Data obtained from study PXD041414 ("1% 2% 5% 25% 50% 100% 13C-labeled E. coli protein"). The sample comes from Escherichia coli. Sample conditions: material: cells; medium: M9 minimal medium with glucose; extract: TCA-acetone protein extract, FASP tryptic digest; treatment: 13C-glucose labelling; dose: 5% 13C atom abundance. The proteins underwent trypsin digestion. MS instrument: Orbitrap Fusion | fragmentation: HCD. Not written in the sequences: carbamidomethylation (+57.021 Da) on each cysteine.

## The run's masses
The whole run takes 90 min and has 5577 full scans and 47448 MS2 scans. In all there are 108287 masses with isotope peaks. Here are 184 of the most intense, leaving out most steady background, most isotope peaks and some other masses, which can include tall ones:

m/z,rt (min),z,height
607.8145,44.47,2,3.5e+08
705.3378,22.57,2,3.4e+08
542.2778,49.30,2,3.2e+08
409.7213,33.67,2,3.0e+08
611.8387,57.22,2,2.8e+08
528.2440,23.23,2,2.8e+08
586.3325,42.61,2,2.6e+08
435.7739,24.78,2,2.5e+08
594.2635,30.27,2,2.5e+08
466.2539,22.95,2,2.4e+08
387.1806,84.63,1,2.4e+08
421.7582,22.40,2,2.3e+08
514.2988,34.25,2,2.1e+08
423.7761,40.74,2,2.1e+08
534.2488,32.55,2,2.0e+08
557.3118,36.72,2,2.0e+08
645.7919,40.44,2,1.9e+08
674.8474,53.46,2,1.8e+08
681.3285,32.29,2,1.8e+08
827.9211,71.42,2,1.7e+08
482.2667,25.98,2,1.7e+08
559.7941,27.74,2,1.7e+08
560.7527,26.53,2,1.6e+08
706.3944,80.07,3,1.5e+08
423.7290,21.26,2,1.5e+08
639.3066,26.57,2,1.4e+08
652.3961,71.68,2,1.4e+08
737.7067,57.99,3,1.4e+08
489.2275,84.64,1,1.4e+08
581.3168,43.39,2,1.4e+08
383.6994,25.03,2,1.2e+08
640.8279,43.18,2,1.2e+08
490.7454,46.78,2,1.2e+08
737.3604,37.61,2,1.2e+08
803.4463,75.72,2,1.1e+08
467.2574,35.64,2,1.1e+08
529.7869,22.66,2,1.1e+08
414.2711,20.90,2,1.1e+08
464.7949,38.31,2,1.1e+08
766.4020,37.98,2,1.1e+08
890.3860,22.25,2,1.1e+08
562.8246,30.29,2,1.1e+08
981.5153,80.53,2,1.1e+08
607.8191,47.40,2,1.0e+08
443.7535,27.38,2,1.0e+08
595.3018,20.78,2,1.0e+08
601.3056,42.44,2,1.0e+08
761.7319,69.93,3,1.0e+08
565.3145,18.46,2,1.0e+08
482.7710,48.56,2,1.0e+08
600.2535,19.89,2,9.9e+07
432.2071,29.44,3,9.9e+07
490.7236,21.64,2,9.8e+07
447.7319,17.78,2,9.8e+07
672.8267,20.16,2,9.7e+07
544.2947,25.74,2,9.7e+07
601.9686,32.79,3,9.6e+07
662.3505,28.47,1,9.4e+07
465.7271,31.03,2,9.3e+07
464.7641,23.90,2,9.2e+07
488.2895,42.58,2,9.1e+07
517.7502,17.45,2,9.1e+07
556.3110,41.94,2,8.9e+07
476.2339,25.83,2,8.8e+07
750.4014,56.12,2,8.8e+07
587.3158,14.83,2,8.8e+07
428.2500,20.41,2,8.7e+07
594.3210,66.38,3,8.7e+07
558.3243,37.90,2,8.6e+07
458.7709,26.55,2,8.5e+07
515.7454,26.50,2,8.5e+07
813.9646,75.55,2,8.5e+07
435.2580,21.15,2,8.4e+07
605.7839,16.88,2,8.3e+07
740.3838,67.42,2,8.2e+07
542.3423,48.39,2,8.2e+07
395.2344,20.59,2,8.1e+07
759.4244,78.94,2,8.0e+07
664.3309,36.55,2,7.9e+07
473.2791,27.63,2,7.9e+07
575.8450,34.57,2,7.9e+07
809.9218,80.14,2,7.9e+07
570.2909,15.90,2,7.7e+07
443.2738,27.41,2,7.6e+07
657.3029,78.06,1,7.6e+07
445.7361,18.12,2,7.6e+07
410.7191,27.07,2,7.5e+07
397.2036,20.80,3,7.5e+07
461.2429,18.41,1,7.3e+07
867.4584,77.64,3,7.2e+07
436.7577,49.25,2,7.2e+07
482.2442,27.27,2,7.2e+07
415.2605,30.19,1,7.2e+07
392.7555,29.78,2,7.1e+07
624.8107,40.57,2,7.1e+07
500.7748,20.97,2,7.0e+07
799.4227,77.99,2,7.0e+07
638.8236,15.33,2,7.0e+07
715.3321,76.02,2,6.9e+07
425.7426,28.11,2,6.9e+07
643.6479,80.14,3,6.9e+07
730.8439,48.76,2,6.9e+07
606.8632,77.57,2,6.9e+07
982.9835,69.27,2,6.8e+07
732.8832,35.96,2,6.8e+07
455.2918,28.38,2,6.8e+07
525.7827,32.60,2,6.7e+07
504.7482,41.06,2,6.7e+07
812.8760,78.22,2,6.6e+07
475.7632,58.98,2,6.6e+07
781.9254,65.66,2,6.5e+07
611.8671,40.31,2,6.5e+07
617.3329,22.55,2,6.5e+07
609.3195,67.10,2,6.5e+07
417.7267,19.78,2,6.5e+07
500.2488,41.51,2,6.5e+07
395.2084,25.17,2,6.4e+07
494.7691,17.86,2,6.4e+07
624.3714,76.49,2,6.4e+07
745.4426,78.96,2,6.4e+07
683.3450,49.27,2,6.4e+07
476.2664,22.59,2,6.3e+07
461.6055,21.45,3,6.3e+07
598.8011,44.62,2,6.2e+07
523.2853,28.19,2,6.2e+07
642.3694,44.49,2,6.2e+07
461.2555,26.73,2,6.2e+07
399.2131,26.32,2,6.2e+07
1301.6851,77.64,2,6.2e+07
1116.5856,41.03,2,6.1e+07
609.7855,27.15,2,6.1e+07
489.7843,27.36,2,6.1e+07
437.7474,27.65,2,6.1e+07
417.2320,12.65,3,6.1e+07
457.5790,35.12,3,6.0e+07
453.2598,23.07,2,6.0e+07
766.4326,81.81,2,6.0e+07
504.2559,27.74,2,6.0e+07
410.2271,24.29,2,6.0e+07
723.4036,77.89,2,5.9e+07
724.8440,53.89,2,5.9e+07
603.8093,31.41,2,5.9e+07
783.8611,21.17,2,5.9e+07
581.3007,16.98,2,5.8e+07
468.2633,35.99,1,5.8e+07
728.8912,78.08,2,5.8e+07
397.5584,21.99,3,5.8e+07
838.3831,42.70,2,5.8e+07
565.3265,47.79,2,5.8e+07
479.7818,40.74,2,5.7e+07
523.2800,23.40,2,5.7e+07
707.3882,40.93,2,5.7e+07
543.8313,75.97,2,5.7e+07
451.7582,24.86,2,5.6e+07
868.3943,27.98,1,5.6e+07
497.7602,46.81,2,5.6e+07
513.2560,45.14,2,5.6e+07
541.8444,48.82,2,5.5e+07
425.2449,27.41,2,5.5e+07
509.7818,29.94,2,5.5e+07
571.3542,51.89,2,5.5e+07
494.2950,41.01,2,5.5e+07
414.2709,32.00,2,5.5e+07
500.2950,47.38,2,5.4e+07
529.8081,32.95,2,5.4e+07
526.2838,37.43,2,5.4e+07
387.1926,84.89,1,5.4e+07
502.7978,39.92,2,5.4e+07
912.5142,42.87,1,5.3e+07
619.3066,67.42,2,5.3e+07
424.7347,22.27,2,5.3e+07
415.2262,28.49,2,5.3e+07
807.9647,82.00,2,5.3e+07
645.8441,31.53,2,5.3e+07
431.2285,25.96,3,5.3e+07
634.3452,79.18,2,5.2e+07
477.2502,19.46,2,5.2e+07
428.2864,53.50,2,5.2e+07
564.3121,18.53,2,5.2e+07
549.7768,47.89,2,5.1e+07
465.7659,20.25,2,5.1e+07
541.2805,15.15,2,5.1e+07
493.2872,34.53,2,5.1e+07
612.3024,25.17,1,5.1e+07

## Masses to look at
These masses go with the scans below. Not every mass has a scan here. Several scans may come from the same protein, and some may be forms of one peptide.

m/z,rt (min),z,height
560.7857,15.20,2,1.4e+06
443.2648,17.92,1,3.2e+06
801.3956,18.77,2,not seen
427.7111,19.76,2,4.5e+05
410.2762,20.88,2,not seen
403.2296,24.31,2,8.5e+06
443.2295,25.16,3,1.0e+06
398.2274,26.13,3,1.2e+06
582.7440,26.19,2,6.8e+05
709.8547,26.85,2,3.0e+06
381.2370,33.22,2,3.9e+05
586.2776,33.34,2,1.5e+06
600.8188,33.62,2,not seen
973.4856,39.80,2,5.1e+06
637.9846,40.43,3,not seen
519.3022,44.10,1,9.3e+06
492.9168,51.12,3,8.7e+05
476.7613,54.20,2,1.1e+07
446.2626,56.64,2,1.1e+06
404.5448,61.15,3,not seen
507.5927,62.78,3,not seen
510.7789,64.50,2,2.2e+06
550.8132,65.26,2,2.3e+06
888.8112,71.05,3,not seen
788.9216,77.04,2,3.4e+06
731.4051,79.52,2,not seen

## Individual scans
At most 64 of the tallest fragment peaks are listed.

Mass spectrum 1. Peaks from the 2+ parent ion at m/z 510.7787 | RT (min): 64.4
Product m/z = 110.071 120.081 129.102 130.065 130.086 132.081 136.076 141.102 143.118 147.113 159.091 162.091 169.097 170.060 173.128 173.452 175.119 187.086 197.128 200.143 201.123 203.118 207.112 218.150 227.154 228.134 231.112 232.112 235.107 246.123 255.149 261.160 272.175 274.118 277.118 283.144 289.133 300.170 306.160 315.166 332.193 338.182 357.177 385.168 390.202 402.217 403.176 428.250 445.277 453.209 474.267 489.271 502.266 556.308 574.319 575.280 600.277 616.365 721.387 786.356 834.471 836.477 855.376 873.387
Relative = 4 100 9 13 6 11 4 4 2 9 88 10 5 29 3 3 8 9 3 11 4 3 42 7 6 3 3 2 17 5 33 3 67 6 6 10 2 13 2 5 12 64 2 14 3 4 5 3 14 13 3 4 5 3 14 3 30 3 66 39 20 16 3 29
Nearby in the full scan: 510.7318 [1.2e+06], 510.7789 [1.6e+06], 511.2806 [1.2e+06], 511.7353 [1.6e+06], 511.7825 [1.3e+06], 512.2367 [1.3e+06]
Ions assigned: 120.081 imm(F), 129.102 y1-H2O, 130.086 y1-NH3, 147.113 y1, 159.091 imm(W), 201.123 y2-NH3, 218.150 y2, 228.134 int. LN, 261.160 int. LF, 272.175 a2, 277.118 int. FE, 300.170 b2, 315.166 y3-NH3, 332.193 y3, 357.177 int. ELN, 390.202 int. LFE, 428.250 y4-NH3, 445.277 y4, 502.266 precursor-NH3²⁺, 556.308 y5-H2O, 574.319 y5, 721.387 y6, 834.471 y7
Putative IDs:
1. WLFELNAK [0.99]
Source protein: RNA polymerase sigma factor RpoS (rpoS, P13445)
Apparently also in the isolation window: FSWFDYR, charge 2, m/z 510.73; its peaks: 175.119 y1, 235.107 b2, 338.182 y2, 453.209 y3, 600.277 y4, 786.356 y5, 873.387 y6

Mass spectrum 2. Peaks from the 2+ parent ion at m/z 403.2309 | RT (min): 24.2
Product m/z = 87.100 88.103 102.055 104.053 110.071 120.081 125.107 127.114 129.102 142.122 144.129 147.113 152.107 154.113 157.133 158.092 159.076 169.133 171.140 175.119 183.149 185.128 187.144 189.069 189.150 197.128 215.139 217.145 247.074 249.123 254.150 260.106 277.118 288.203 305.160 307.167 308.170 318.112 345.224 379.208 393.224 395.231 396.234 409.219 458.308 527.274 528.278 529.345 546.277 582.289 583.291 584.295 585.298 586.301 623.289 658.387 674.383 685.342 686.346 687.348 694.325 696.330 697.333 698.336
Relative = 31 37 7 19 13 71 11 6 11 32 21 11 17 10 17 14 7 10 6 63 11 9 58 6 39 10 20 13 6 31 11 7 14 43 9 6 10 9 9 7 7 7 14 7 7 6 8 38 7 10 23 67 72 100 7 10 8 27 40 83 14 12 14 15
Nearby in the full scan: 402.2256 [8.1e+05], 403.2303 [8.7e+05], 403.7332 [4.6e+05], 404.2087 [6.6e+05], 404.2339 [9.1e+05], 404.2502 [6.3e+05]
Ions assigned: 102.055 imm(E), 120.081 imm(F), 158.092 y1-NH3, 175.119 y1, 249.123 a2, 277.118 b2, 345.224 y3, 458.308 y4, 529.345 y5, 658.387 y6
Putative IDs:
1. FEAIAVR [0.99]
Source protein: D-erythrose-4-phosphate dehydrogenase (epd, P0A9B8)

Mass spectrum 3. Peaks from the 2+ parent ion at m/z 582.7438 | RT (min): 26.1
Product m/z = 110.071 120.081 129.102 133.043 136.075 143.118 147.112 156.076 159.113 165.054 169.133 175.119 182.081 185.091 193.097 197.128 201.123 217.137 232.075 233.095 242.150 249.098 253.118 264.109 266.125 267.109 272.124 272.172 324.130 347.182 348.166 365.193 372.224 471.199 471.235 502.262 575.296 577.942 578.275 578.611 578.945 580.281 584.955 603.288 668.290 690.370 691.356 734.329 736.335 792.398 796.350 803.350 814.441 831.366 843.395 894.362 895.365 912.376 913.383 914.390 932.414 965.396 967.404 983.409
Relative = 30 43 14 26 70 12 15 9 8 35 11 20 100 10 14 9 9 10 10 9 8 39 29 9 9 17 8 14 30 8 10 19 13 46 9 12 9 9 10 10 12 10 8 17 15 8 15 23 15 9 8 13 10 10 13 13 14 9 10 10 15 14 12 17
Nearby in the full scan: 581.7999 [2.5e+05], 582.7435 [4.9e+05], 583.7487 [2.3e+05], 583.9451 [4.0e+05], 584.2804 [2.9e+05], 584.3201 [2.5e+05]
Ions assigned: 110.071 imm(H), 133.043 imm(C(cam)), 136.075 imm(Y), 182.081 y1, 253.118 y2, 603.288 b6-H2O, 734.329 b7-H2O, 894.362 b8-H2O, 895.365 b8-H2O isotope, 912.376 b8, 913.383 b8 isotope, 914.390 b8 2nd isotope, 965.396 b9-H2O, 983.409 b9
Putative IDs:
1. EGTPHVMCAY [0.40]
Source protein: Arginine--tRNA ligase (argS, Q8XCH2), if the peptide is right

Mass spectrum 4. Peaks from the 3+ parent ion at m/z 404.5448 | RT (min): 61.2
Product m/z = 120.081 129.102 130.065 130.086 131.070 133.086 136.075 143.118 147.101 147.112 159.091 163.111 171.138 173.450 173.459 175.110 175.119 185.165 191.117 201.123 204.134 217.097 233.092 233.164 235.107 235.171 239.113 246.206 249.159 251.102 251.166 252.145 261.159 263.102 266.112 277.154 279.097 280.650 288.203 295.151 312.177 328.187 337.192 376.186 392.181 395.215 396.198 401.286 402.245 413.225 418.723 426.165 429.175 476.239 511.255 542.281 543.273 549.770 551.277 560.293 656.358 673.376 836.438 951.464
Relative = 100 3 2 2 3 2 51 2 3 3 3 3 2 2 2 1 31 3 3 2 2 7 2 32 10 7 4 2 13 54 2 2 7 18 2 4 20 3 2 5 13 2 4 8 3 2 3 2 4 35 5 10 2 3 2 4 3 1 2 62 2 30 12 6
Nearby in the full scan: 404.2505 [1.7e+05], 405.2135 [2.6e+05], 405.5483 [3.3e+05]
Ions assigned: 120.081 imm(F), 136.075 imm(Y), 175.119 y1, 233.164 a2, 235.107 int. FD-CO, 239.113 int. TH, 249.159 int. YL-CO, 251.102 int. DY-CO, 261.159 b2, 263.102 int. FD, 277.154 int. YL, 279.097 int. DY, 280.650 y4²⁺, 295.151 y2-NH3, 312.177 y2, 328.187 y5-H2O²⁺, 337.192 y5²⁺, 376.186 b3, 392.181 int. DYL, 395.215 y3-H2O, 396.198 y3-NH3, 413.225 y3, 418.723 y6²⁺, 426.165 int. FDY, 476.239 y7²⁺, 542.281 y4-H2O, 549.770 y8²⁺, 560.293 y4, 673.376 y5, 836.438 y6, 951.464 y7
Putative IDs:
1. LFDYLFTHR [0.99]
Source protein: Exodeoxyribonuclease I (sbcB, P04995)

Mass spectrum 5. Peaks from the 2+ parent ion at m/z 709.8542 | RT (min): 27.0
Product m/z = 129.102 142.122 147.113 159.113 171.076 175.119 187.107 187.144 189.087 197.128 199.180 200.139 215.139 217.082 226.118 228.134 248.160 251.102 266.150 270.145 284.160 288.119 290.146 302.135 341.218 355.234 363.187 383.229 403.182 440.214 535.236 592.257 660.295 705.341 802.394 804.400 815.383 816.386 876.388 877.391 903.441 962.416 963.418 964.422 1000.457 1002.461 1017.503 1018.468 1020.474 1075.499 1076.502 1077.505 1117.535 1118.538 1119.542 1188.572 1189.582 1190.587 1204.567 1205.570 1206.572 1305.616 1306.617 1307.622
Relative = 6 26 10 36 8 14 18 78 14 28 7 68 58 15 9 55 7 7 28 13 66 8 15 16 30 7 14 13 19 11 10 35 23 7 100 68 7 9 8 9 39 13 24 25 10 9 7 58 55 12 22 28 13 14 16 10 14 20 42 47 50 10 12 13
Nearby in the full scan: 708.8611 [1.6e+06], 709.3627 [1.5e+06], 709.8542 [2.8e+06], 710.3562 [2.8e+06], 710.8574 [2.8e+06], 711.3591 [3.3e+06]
Ions assigned: 129.102 y1-H2O, 147.113 y1, 187.144 a2, 197.128 b2-H2O, 215.139 b2, 228.134 int. LGG, 284.160 b3-H2O, 302.135 int. SVD, 363.187 y3, 383.229 b4-H2O, 403.182 int. TSVD, 440.214 int. PLGGD, 535.236 y5, 592.257 y6, 705.341 y7, 802.394 y8, 903.441 y9, 1000.457 y10-H2O, 1018.468 y10, 1117.535 y11, 1118.538 y11 isotope, 1119.542 y11 2nd isotope, 1204.567 y12, 1205.570 y12 isotope, 1206.572 y12 2nd isotope, 1305.616 y13, 1306.617 y13 isotope, 1307.622 y13 2nd isotope
Putative IDs:
1. ITSVDTPLGGDSEK [0.99]
Source protein: RNA polymerase sigma factor RpoS (rpoS, P13445)

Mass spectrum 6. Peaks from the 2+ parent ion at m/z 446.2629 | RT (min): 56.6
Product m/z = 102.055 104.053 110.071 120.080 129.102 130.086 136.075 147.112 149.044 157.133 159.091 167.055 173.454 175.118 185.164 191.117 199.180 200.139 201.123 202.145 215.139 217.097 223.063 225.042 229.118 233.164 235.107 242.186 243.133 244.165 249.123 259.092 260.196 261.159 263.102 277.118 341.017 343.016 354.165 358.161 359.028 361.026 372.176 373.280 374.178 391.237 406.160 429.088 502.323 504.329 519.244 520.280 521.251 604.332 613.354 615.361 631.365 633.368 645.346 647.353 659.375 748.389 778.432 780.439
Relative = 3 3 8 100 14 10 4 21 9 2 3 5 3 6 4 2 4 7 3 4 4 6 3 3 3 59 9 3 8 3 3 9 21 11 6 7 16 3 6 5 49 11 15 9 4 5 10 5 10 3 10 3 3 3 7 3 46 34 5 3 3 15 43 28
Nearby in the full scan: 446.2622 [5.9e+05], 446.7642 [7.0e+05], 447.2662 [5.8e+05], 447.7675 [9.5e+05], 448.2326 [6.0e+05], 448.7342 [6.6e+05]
Ions assigned: 102.055 imm(E), 120.080 imm(F), 129.102 y1-H2O, 130.086 y1-NH3, 147.112 y1, 215.139 int. EL-CO, 233.164 a2, 242.186 y2-H2O, 243.133 int. EL, 249.123 int. FE-CO, 259.092 int. EE, 260.196 y2, 261.159 b2, 277.118 int. FE, 354.165 int. EEL-H2O, 372.176 int. EEL, 373.280 y3, 406.160 int. FEE, 502.323 y4, 519.244 b4, 613.354 y5-H2O, 631.365 y5, 778.432 y6
Putative IDs:
1. LFEELLK [0.99]
Source protein: HTH-type transcriptional regulator DicA (dicA, P06966)

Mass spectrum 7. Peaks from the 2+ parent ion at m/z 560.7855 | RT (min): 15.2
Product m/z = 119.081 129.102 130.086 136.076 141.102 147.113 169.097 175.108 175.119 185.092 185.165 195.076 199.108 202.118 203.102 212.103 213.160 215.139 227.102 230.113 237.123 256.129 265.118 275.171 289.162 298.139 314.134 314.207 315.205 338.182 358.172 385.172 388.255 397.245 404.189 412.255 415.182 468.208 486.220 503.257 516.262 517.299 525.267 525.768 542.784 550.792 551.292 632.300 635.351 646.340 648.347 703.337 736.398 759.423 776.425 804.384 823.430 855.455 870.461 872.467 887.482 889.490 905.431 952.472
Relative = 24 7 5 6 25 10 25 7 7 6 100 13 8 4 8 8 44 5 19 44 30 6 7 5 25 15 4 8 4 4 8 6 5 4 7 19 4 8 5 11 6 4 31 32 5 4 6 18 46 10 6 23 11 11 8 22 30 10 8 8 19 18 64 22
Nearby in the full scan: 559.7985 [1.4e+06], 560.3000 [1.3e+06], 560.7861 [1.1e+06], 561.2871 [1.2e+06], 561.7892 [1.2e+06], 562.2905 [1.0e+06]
Ions assigned: 136.076 imm(Y), 141.102 a2, 169.097 b2, 175.119 y1, 298.139 b3, 314.134 int. PES, 338.182 y2, 385.172 b4, 415.182 int. PEST, 468.208 b5-H2O, 486.220 b5, 516.262 y9-H2O²⁺, 525.267 y9²⁺, 525.768 y9²⁺ isotope, 635.351 y5, 736.398 y6, 823.430 y7, 952.472 y8
Putative IDs:
1. APESTPTVYR [0.99]
Source protein: Thymidine phosphorylase (deoA, P07650)

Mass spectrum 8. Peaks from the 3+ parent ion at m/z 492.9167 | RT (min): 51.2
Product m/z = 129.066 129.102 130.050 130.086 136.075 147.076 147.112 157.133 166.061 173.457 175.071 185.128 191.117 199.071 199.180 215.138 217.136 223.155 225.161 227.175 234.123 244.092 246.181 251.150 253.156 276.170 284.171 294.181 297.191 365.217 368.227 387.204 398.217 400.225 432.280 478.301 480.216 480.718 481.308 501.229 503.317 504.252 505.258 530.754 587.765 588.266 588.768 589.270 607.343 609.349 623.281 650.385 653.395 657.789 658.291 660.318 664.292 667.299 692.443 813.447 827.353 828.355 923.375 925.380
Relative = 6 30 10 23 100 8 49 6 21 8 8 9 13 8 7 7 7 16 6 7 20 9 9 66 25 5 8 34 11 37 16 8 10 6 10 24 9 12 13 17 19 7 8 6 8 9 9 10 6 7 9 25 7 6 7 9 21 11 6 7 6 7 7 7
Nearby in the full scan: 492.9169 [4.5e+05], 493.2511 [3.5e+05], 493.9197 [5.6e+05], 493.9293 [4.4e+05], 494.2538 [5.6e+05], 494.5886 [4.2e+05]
Ions assigned: 129.102 y1-H2O, 130.086 y1-NH3, 136.075 imm(Y), 147.112 y1, 246.181 y2, 432.280 y4, 501.229 b5, 503.317 y5, 650.385 y6, 664.292 b6, 813.447 y7, 827.353 b7
Putative IDs:
1. KDDAAYYFASVVK [0.99]
Source protein: Cell division coordinator CpoB (cpoB, P45955)

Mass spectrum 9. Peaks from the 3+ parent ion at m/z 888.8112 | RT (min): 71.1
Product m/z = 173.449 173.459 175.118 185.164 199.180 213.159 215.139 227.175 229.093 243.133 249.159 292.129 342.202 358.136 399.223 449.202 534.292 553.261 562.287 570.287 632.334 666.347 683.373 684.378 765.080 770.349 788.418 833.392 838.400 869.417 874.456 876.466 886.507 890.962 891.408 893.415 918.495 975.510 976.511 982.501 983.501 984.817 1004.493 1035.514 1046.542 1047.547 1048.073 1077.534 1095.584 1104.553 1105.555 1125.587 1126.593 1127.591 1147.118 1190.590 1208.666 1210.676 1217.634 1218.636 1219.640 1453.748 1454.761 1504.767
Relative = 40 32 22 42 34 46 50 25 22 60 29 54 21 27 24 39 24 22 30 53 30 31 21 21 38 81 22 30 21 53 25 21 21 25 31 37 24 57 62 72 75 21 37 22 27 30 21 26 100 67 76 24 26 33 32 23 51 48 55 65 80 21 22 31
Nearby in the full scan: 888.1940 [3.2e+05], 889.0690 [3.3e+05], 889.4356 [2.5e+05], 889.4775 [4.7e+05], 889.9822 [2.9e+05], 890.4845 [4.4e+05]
Ions assigned: 175.118 y1, 666.347 b13²⁺, 976.511 y18²⁺, 1104.553 y10, 1105.555 y10 isotope, 1217.634 y11, 1218.636 y23²⁺
Putative IDs:
1. QPGLVKSANGELHLIAPYNQADAVR at M+3 [0.65]
Source protein: tRNA (adenine(37)-N6)-methyltransferase (trmO, P28634), if the peptide is right

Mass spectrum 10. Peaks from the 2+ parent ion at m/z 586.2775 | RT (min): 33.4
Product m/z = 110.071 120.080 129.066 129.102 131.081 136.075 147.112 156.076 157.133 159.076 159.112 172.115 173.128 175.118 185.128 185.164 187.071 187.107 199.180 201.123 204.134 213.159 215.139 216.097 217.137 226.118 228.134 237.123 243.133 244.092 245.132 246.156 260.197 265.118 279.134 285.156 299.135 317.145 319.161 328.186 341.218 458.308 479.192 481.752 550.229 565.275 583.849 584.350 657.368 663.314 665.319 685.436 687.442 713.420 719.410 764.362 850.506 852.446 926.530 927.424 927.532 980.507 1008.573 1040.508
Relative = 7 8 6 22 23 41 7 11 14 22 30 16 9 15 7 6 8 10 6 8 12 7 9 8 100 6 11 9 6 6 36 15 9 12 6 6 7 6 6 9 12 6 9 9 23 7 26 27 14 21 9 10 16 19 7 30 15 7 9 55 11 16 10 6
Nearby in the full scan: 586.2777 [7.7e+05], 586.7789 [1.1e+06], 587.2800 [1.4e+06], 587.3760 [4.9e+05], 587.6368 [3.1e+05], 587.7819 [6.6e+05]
Ions assigned: 129.102 y1-H2O, 136.075 imm(Y), 147.112 y1, 187.107 y2-NH3, 204.134 y2, 217.137 a2, 245.132 b2, 319.161 y3, 479.192 y4, 550.229 y5, 663.314 y6, 764.362 y7, 927.424 y8, 1040.508 y9
Putative IDs:
1. MLYTLACDGK [0.99]
Source protein: Lysine-specific permease LysP (lysP, P25737)

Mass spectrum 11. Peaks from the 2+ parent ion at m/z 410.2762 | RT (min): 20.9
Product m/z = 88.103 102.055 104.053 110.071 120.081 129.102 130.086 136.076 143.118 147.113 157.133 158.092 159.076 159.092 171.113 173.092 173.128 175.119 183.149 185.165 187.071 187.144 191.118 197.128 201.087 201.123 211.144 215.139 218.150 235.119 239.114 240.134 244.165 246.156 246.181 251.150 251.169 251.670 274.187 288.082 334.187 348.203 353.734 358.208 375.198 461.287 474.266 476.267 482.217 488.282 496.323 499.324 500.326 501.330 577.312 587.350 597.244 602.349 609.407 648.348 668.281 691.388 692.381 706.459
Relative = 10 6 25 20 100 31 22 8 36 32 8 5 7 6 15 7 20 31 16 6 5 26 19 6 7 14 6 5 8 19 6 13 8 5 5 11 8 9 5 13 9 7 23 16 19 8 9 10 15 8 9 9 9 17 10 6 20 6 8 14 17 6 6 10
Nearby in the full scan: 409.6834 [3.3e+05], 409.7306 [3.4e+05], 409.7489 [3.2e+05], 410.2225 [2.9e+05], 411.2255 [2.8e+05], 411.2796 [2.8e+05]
Ions assigned: 110.071 imm(H), 129.102 y1-H2O, 130.086 y1-NH3, 147.113 y1, 183.149 a2, 211.144 b2, 246.181 y2, 353.734 y6²⁺, 461.287 b4, 496.323 y4, 609.407 y5, 706.459 y6
Putative IDs:
1. LPIHIVK [0.99]
Source protein: RNA polymerase sigma factor RpoS (rpoS, P13445)

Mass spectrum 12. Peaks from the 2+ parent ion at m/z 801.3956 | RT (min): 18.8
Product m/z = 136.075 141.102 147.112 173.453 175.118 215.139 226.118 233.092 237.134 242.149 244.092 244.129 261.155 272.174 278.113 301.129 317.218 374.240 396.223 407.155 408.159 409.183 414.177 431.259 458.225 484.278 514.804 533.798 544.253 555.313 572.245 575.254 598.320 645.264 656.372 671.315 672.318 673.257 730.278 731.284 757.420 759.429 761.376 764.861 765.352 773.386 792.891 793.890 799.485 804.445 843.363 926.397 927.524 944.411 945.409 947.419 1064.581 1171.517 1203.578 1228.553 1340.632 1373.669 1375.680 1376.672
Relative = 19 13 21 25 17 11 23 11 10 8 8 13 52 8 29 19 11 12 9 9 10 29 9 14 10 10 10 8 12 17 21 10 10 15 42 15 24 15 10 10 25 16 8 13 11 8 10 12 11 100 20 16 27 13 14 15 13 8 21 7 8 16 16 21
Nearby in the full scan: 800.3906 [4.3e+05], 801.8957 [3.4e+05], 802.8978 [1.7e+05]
Ions assigned: 136.075 imm(Y), 147.112 y1, 244.129 y2-NH3, 261.155 y2, 278.113 b2, 374.240 y3, 396.223 int. PQGL, 407.155 b3, 431.259 y4, 645.264 a5, 656.372 y6, 673.257 b5, 730.278 b6, 731.284 b6 isotope, 757.420 y7, 843.363 b7, 926.397 b8-H2O, 927.524 y9, 944.411 b8, 945.409 b8 isotope, 1064.581 y10
Putative IDs:
1. YNEEHGITPQGLNK at M+2 [0.99]
Source protein: UvrABC system protein B (uvrB, P0A8F9)

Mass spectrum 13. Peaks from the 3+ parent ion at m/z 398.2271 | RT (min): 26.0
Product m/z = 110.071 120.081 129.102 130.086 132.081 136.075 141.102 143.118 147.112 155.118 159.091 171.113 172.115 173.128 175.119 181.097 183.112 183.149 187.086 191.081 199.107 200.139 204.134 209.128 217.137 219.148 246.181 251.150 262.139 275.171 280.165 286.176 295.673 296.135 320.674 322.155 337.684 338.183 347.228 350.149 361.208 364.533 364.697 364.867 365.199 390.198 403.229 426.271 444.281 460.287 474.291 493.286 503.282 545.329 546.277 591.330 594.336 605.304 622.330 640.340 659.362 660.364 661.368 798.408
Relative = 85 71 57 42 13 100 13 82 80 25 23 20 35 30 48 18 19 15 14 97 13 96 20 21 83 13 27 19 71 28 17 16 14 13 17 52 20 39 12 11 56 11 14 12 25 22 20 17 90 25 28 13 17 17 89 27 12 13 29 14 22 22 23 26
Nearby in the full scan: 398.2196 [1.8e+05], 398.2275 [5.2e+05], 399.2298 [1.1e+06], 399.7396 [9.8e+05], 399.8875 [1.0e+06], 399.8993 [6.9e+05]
Ions assigned: 110.071 imm(H), 129.102 y1-H2O, 130.086 y1-NH3, 147.112 y1, 173.128 a2, 183.112 b2-H2O, 262.139 y2, 286.176 y5²⁺, 338.183 b3, 361.208 y3, 474.291 y4, 594.336 a6, 605.304 b6-NH3, 622.330 b6
Putative IDs:
1. SLHLNGPIVDK [0.99]
Source protein: Thymidine phosphorylase (deoA, P07650)
Apparently also in the isolation window: NIGISAHIDAGK, charge 3, m/z 399.22; its peaks: 204.134 y2, 275.171 y3, 390.198 y4, 503.282 y5, 640.340 y6, 798.408 y8

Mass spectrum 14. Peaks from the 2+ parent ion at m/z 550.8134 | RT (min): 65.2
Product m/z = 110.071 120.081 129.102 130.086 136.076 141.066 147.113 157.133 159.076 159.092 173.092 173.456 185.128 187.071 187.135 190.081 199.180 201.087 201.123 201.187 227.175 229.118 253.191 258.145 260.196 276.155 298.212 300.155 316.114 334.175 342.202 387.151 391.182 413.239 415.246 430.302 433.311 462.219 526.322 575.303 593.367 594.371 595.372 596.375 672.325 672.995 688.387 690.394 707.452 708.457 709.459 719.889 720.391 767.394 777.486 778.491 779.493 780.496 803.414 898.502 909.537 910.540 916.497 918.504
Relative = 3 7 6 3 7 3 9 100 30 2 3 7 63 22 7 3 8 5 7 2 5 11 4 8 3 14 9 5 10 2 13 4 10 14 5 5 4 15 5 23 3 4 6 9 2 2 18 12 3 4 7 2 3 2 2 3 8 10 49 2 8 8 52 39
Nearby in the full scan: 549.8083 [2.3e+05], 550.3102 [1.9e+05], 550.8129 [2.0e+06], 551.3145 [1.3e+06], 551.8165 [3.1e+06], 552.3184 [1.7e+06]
Ions assigned: 129.102 y1-H2O, 130.086 y1-NH3, 147.113 y1, 157.133 a2, 159.076 int. AD-CO, 185.128 b2, 187.071 int. AD, 199.180 int. LL-CO, 201.123 int. LD-CO, 227.175 int. LL, 229.118 int. LD, 258.145 y2-H2O, 276.155 y2, 298.212 b3, 300.155 int. LAD, 316.114 int. ADE, 342.202 int. LLD, 391.182 y3, 413.239 b4, 462.219 y4, 526.322 b5, 575.303 y5, 688.387 y6, 803.414 y7, 916.497 y8
Putative IDs:
1. ALLDILADEK [0.99]
Source protein: RNA polymerase sigma factor RpoS (rpoS, P13445)

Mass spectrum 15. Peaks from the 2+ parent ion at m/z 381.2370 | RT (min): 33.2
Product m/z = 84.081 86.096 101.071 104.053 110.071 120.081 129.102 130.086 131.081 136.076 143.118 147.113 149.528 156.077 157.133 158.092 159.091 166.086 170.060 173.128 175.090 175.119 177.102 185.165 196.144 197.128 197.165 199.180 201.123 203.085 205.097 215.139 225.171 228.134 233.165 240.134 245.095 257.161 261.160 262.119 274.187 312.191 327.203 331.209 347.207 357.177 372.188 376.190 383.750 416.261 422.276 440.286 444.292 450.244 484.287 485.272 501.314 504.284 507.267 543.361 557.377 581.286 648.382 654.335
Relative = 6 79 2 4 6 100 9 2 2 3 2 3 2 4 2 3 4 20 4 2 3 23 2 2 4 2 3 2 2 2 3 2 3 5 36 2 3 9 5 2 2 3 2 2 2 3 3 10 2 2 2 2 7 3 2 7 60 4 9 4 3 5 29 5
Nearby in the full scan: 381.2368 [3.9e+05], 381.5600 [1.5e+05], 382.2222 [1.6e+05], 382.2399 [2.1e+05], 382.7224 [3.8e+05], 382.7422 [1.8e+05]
Ions assigned: 86.096 imm(L/I), 120.081 imm(F), 158.092 y1-NH3, 175.119 y1, 177.102 a2, 205.097 b2, 257.161 y2-NH3, 274.187 y2, 331.209 y3, 444.292 y4, 557.377 y5
Putative IDs:
1. FGLLGVR [0.75]
Source protein: a variant or close relative of RNA polymerase sigma factor RpoS (rpoS, P13445), if the peptide is right

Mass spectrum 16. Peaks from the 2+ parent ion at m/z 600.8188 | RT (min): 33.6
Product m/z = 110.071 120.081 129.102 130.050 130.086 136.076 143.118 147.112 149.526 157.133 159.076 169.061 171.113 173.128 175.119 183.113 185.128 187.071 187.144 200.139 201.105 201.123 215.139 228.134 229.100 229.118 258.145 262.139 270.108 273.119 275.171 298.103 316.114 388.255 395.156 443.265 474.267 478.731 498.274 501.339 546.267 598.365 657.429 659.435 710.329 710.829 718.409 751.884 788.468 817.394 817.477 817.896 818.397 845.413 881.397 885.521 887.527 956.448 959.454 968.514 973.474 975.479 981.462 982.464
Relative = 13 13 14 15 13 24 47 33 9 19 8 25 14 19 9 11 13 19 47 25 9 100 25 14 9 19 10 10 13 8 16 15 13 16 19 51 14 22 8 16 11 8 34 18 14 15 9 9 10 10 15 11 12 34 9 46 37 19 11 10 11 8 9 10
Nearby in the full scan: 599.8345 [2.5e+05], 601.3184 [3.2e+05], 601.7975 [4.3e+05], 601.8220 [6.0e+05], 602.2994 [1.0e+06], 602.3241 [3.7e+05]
Ions assigned: 129.102 y1-H2O, 130.086 y1-NH3, 147.112 y1, 159.076 a2, 169.061 b2-H2O, 187.071 b2, 258.145 y2-NH3, 275.171 y2, 298.103 b3-H2O, 316.114 b3, 388.255 y3, 395.156 b4-H2O, 443.265 y8²⁺, 498.274 int. PMGVI, 501.339 y4, 657.429 y6, 788.468 y7, 885.521 y8
Putative IDs:
1. EGEPMGVIIQK [0.99]
Source protein: Arginine--tRNA ligase (argS, Q8XCH2)

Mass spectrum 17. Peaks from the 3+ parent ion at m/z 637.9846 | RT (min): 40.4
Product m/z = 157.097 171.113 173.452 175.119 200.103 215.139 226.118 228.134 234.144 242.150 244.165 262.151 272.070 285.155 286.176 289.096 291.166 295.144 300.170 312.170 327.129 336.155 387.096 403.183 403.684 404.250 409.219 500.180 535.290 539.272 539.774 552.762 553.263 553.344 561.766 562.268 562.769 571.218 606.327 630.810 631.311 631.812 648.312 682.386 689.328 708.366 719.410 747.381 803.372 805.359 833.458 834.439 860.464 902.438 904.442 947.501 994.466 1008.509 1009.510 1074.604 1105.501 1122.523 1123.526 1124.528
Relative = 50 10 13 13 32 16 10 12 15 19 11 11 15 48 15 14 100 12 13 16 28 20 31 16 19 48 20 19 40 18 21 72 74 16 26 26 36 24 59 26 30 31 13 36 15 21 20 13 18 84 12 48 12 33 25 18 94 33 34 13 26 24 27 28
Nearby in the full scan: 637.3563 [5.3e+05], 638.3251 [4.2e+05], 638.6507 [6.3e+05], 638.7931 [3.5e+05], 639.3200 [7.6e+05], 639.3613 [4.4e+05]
Ions assigned: 157.097 y3-H2O²⁺, 244.165 y2, 403.183 y7²⁺, 553.344 b5, 682.386 b6, 805.359 y7, 1008.509 b9, 1009.510 b9 isotope
Putative IDs:
1. SRPIVEPDNVPMDMSPK [0.85]
Source protein: UvrABC system protein B (uvrB, P0A8F9)

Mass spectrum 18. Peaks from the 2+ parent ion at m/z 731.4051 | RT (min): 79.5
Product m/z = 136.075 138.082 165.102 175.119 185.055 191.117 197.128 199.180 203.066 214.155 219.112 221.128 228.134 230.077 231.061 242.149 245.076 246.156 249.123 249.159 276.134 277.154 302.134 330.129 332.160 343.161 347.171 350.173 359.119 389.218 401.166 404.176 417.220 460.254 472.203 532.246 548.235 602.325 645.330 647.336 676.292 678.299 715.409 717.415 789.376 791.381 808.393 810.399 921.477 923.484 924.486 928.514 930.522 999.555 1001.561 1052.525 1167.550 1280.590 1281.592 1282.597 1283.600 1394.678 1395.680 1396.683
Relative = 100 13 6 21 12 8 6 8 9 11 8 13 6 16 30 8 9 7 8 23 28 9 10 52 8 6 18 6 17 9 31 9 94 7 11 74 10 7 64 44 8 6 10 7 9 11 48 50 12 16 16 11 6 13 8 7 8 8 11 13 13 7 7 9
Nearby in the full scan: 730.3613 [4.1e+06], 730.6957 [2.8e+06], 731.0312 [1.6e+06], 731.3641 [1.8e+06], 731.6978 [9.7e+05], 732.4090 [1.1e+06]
Ions assigned: 175.119 y1, 221.128 a2, 249.123 b2, 332.160 b3-H2O, 350.173 b3, 602.325 y5, 715.409 y6, 928.514 y8, 999.555 y9
Putative IDs:
1. TFTIANVIADLQR [0.85]
Source protein: UvrABC system protein B (uvrB, P0A8F9)

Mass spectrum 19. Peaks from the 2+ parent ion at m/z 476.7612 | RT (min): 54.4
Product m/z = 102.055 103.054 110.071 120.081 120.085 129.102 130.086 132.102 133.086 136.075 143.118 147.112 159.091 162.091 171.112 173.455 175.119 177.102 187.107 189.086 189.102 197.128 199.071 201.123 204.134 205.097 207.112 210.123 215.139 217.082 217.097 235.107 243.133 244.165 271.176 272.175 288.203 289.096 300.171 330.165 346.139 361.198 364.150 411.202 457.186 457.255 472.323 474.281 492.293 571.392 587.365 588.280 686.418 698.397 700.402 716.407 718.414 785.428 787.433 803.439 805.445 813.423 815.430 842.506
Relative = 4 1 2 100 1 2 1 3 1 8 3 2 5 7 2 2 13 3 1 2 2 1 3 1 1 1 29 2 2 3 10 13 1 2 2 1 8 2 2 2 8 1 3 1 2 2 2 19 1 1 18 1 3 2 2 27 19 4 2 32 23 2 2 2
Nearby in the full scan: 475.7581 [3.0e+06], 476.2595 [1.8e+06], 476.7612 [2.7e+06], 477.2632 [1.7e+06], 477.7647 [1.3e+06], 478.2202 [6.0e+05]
Ions assigned: no ion series assigned
Putative IDs: unidentified
Seems to contain ions of: FSELWLR, charge 2, m/z 475.76; its peaks: 175.119 y1, 235.107 b2, 288.203 y2, 364.150 b3, 474.281 y3, 587.365 y4, 716.407 y5, 803.439 y6

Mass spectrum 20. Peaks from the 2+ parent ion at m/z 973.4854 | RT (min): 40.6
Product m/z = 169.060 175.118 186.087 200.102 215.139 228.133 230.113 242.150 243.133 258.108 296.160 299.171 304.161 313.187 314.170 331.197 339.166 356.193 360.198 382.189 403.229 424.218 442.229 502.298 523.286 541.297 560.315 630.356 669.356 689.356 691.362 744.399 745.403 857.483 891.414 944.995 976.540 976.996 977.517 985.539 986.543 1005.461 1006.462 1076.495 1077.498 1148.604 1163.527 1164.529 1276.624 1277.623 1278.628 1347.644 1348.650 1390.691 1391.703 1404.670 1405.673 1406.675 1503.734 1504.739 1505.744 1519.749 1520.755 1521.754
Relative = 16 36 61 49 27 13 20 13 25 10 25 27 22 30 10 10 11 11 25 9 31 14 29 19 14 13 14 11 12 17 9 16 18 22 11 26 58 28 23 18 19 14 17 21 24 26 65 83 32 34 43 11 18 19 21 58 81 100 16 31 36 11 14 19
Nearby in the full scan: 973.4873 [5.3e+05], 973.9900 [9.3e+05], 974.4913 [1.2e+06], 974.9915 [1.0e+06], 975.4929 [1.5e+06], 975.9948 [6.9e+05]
Ions assigned: 169.060 b2-NH3, 175.118 y1, 186.087 b2, 299.171 b3, 304.161 y2, 356.193 int. QLN, 403.229 y3, 502.298 y4, 630.356 y5, 744.399 y6, 857.483 y7, 985.539 y8, 986.543 y8 isotope, 1148.604 y9, 1519.749 y12, 1520.755 y12 isotope, 1521.754 y12 2nd isotope
Putative IDs:
1. GQIQENQYQLNQVVER [0.99]
Source protein: Cell division coordinator CpoB (cpoB, P45955)

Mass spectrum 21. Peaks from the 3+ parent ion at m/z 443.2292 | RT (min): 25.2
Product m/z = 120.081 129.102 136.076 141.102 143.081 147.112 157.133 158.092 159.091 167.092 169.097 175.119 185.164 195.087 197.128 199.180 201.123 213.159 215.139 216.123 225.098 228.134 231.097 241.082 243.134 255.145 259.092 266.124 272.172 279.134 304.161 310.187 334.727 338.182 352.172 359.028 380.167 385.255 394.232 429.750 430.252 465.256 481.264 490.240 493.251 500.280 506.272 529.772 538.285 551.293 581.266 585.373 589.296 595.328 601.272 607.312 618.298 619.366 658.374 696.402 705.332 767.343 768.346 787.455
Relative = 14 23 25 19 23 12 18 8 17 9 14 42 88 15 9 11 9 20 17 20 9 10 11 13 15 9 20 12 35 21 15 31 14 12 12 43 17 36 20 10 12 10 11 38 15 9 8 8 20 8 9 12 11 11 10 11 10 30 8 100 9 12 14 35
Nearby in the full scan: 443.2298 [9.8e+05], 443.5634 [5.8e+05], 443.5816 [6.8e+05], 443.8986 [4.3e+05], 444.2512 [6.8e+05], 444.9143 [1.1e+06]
Ions assigned: 158.092 y1-NH3, 159.091 imm(W), 175.119 y1, 201.123 b2, 304.161 y2, 310.187 a3, 338.182 b3, 490.240 y3, 506.272 b5-H2O, 601.272 y4-NH3, 618.298 y4, 705.332 y5
Putative IDs:
1. ISHVSVSQWER [0.99]
Source protein: HTH-type transcriptional regulator DicA (dicA, P06966)

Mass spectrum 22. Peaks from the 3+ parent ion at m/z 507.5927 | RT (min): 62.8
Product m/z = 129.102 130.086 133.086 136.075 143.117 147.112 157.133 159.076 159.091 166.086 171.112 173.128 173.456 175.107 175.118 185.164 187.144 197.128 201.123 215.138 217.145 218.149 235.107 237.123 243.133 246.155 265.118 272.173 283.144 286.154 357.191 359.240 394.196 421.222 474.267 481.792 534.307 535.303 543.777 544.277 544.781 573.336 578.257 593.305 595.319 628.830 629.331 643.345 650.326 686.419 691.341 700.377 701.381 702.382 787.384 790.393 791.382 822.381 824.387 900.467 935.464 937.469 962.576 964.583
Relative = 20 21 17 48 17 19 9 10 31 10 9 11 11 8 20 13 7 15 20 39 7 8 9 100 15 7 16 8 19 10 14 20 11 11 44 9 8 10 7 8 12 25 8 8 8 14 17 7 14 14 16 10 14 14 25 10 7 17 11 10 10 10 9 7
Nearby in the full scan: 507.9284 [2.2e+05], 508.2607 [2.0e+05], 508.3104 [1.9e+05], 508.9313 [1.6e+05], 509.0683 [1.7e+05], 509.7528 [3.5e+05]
Ions assigned: 136.075 imm(Y), 159.091 imm(W), 175.118 y1, 237.123 a2, 265.118 b2, 357.191 int. AVW, 394.196 y6²⁺, 535.303 y4, 543.777 y8²⁺, 544.277 y8²⁺ isotope, 628.830 y10²⁺, 629.331 y10²⁺ isotope, 650.326 y5, 787.384 y6, 900.467 y7
Putative IDs:
1. TYAVWLHDFNVR [0.99]
Source protein: tRNA (adenine(37)-N6)-methyltransferase (trmO, P28634)

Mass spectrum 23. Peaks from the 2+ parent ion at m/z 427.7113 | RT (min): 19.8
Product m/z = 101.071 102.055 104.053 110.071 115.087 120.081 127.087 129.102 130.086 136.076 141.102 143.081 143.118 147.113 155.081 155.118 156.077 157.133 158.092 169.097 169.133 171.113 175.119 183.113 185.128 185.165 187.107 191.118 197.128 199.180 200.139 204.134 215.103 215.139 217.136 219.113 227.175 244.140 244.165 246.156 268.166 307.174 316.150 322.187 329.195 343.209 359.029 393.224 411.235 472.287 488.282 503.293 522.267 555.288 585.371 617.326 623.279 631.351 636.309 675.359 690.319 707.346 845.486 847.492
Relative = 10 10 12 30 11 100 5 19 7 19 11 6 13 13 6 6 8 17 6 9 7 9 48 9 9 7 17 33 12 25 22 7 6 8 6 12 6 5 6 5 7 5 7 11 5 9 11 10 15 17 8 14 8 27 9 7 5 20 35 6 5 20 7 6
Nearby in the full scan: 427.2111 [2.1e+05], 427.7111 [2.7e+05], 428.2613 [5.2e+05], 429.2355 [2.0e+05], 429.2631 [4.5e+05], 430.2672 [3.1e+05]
Ions assigned: 102.055 imm(E), 120.081 imm(F), 158.092 y1-NH3, 175.119 y1, 191.118 a2, 219.113 b2, 246.156 y2, 393.224 y3, 522.267 y4, 636.309 y5, 690.319 y6-NH3, 707.346 y6
Putative IDs:
1. FANEFAR [0.99]
Source protein: Uncharacterized protein YbjS (ybjS, P75821)

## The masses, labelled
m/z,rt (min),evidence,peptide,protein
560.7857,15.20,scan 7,APESTPTVYR,deoA
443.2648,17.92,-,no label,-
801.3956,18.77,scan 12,YNEEHGITPQGLNK at M+2,uvrB
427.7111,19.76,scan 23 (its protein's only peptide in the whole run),FANEFAR,ybjS (rests on one peptide)
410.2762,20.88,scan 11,LPIHIVK,rpoS
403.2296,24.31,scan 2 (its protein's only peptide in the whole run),FEAIAVR,epd (rests on one peptide)
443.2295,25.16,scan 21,ISHVSVSQWER,dicA
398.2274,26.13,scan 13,SLHLNGPIVDK,deoA
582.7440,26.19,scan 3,EGTPHVMCAY (only a guess),"argS, if the peptide is right"
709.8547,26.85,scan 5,ITSVDTPLGGDSEK,rpoS
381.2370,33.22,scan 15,FGLLGVR (uncertain),"a variant or close relative of rpoS, if the peptide is right"
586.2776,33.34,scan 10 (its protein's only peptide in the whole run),MLYTLACDGK,lysP (rests on one peptide)
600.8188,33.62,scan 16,EGEPMGVIIQK,argS
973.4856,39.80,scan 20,GQIQENQYQLNQVVER,cpoB
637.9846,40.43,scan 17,SRPIVEPDNVPMDMSPK,uvrB
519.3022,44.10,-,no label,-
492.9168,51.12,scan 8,KDDAAYYFASVVK,cpoB
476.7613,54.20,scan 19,no label,-
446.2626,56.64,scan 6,LFEELLK,dicA
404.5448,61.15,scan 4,LFDYLFTHR,sbcB
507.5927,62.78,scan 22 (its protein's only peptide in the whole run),TYAVWLHDFNVR,trmO (rests on one peptide)
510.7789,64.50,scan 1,WLFELNAK,rpoS
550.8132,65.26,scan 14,ALLDILADEK,rpoS
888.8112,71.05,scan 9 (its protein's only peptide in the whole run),QPGLVKSANGELHLIAPYNQADAVR at M+3 (uncertain),"trmO, if the peptide is right (rests on one peptide)"
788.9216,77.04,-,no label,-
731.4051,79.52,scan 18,TFTIANVIADLQR,uvrB

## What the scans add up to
- Scans 1, 5, 11 and 14: 4 peptides of RNA polymerase sigma factor RpoS (rpoS, P13445). These scans cover residues 167-173, 219-242 and 262-269 of its 330 residues. Scan 15 may belong here too.
- Scans 6 and 21: 2 peptides of HTH-type transcriptional regulator DicA (dicA, P06966). These scans cover residues 32-42 and 121-127 of its 135 residues.
- Scans 7 and 13: 2 peptides of Thymidine phosphorylase (deoA, P07650). These scans cover residues 74-84 and 427-436 of its 440 residues.
- Scans 8 and 20: 2 peptides of Cell division coordinator CpoB (cpoB, P45955). These scans cover residues 75-90 and 196-208 of its 263 residues.
- Scans 12, 17 and 18: 3 peptides of UvrABC system protein B (uvrB, P0A8F9). These scans cover residues 46-58, 578-591 and 614-630 of its 673 residues.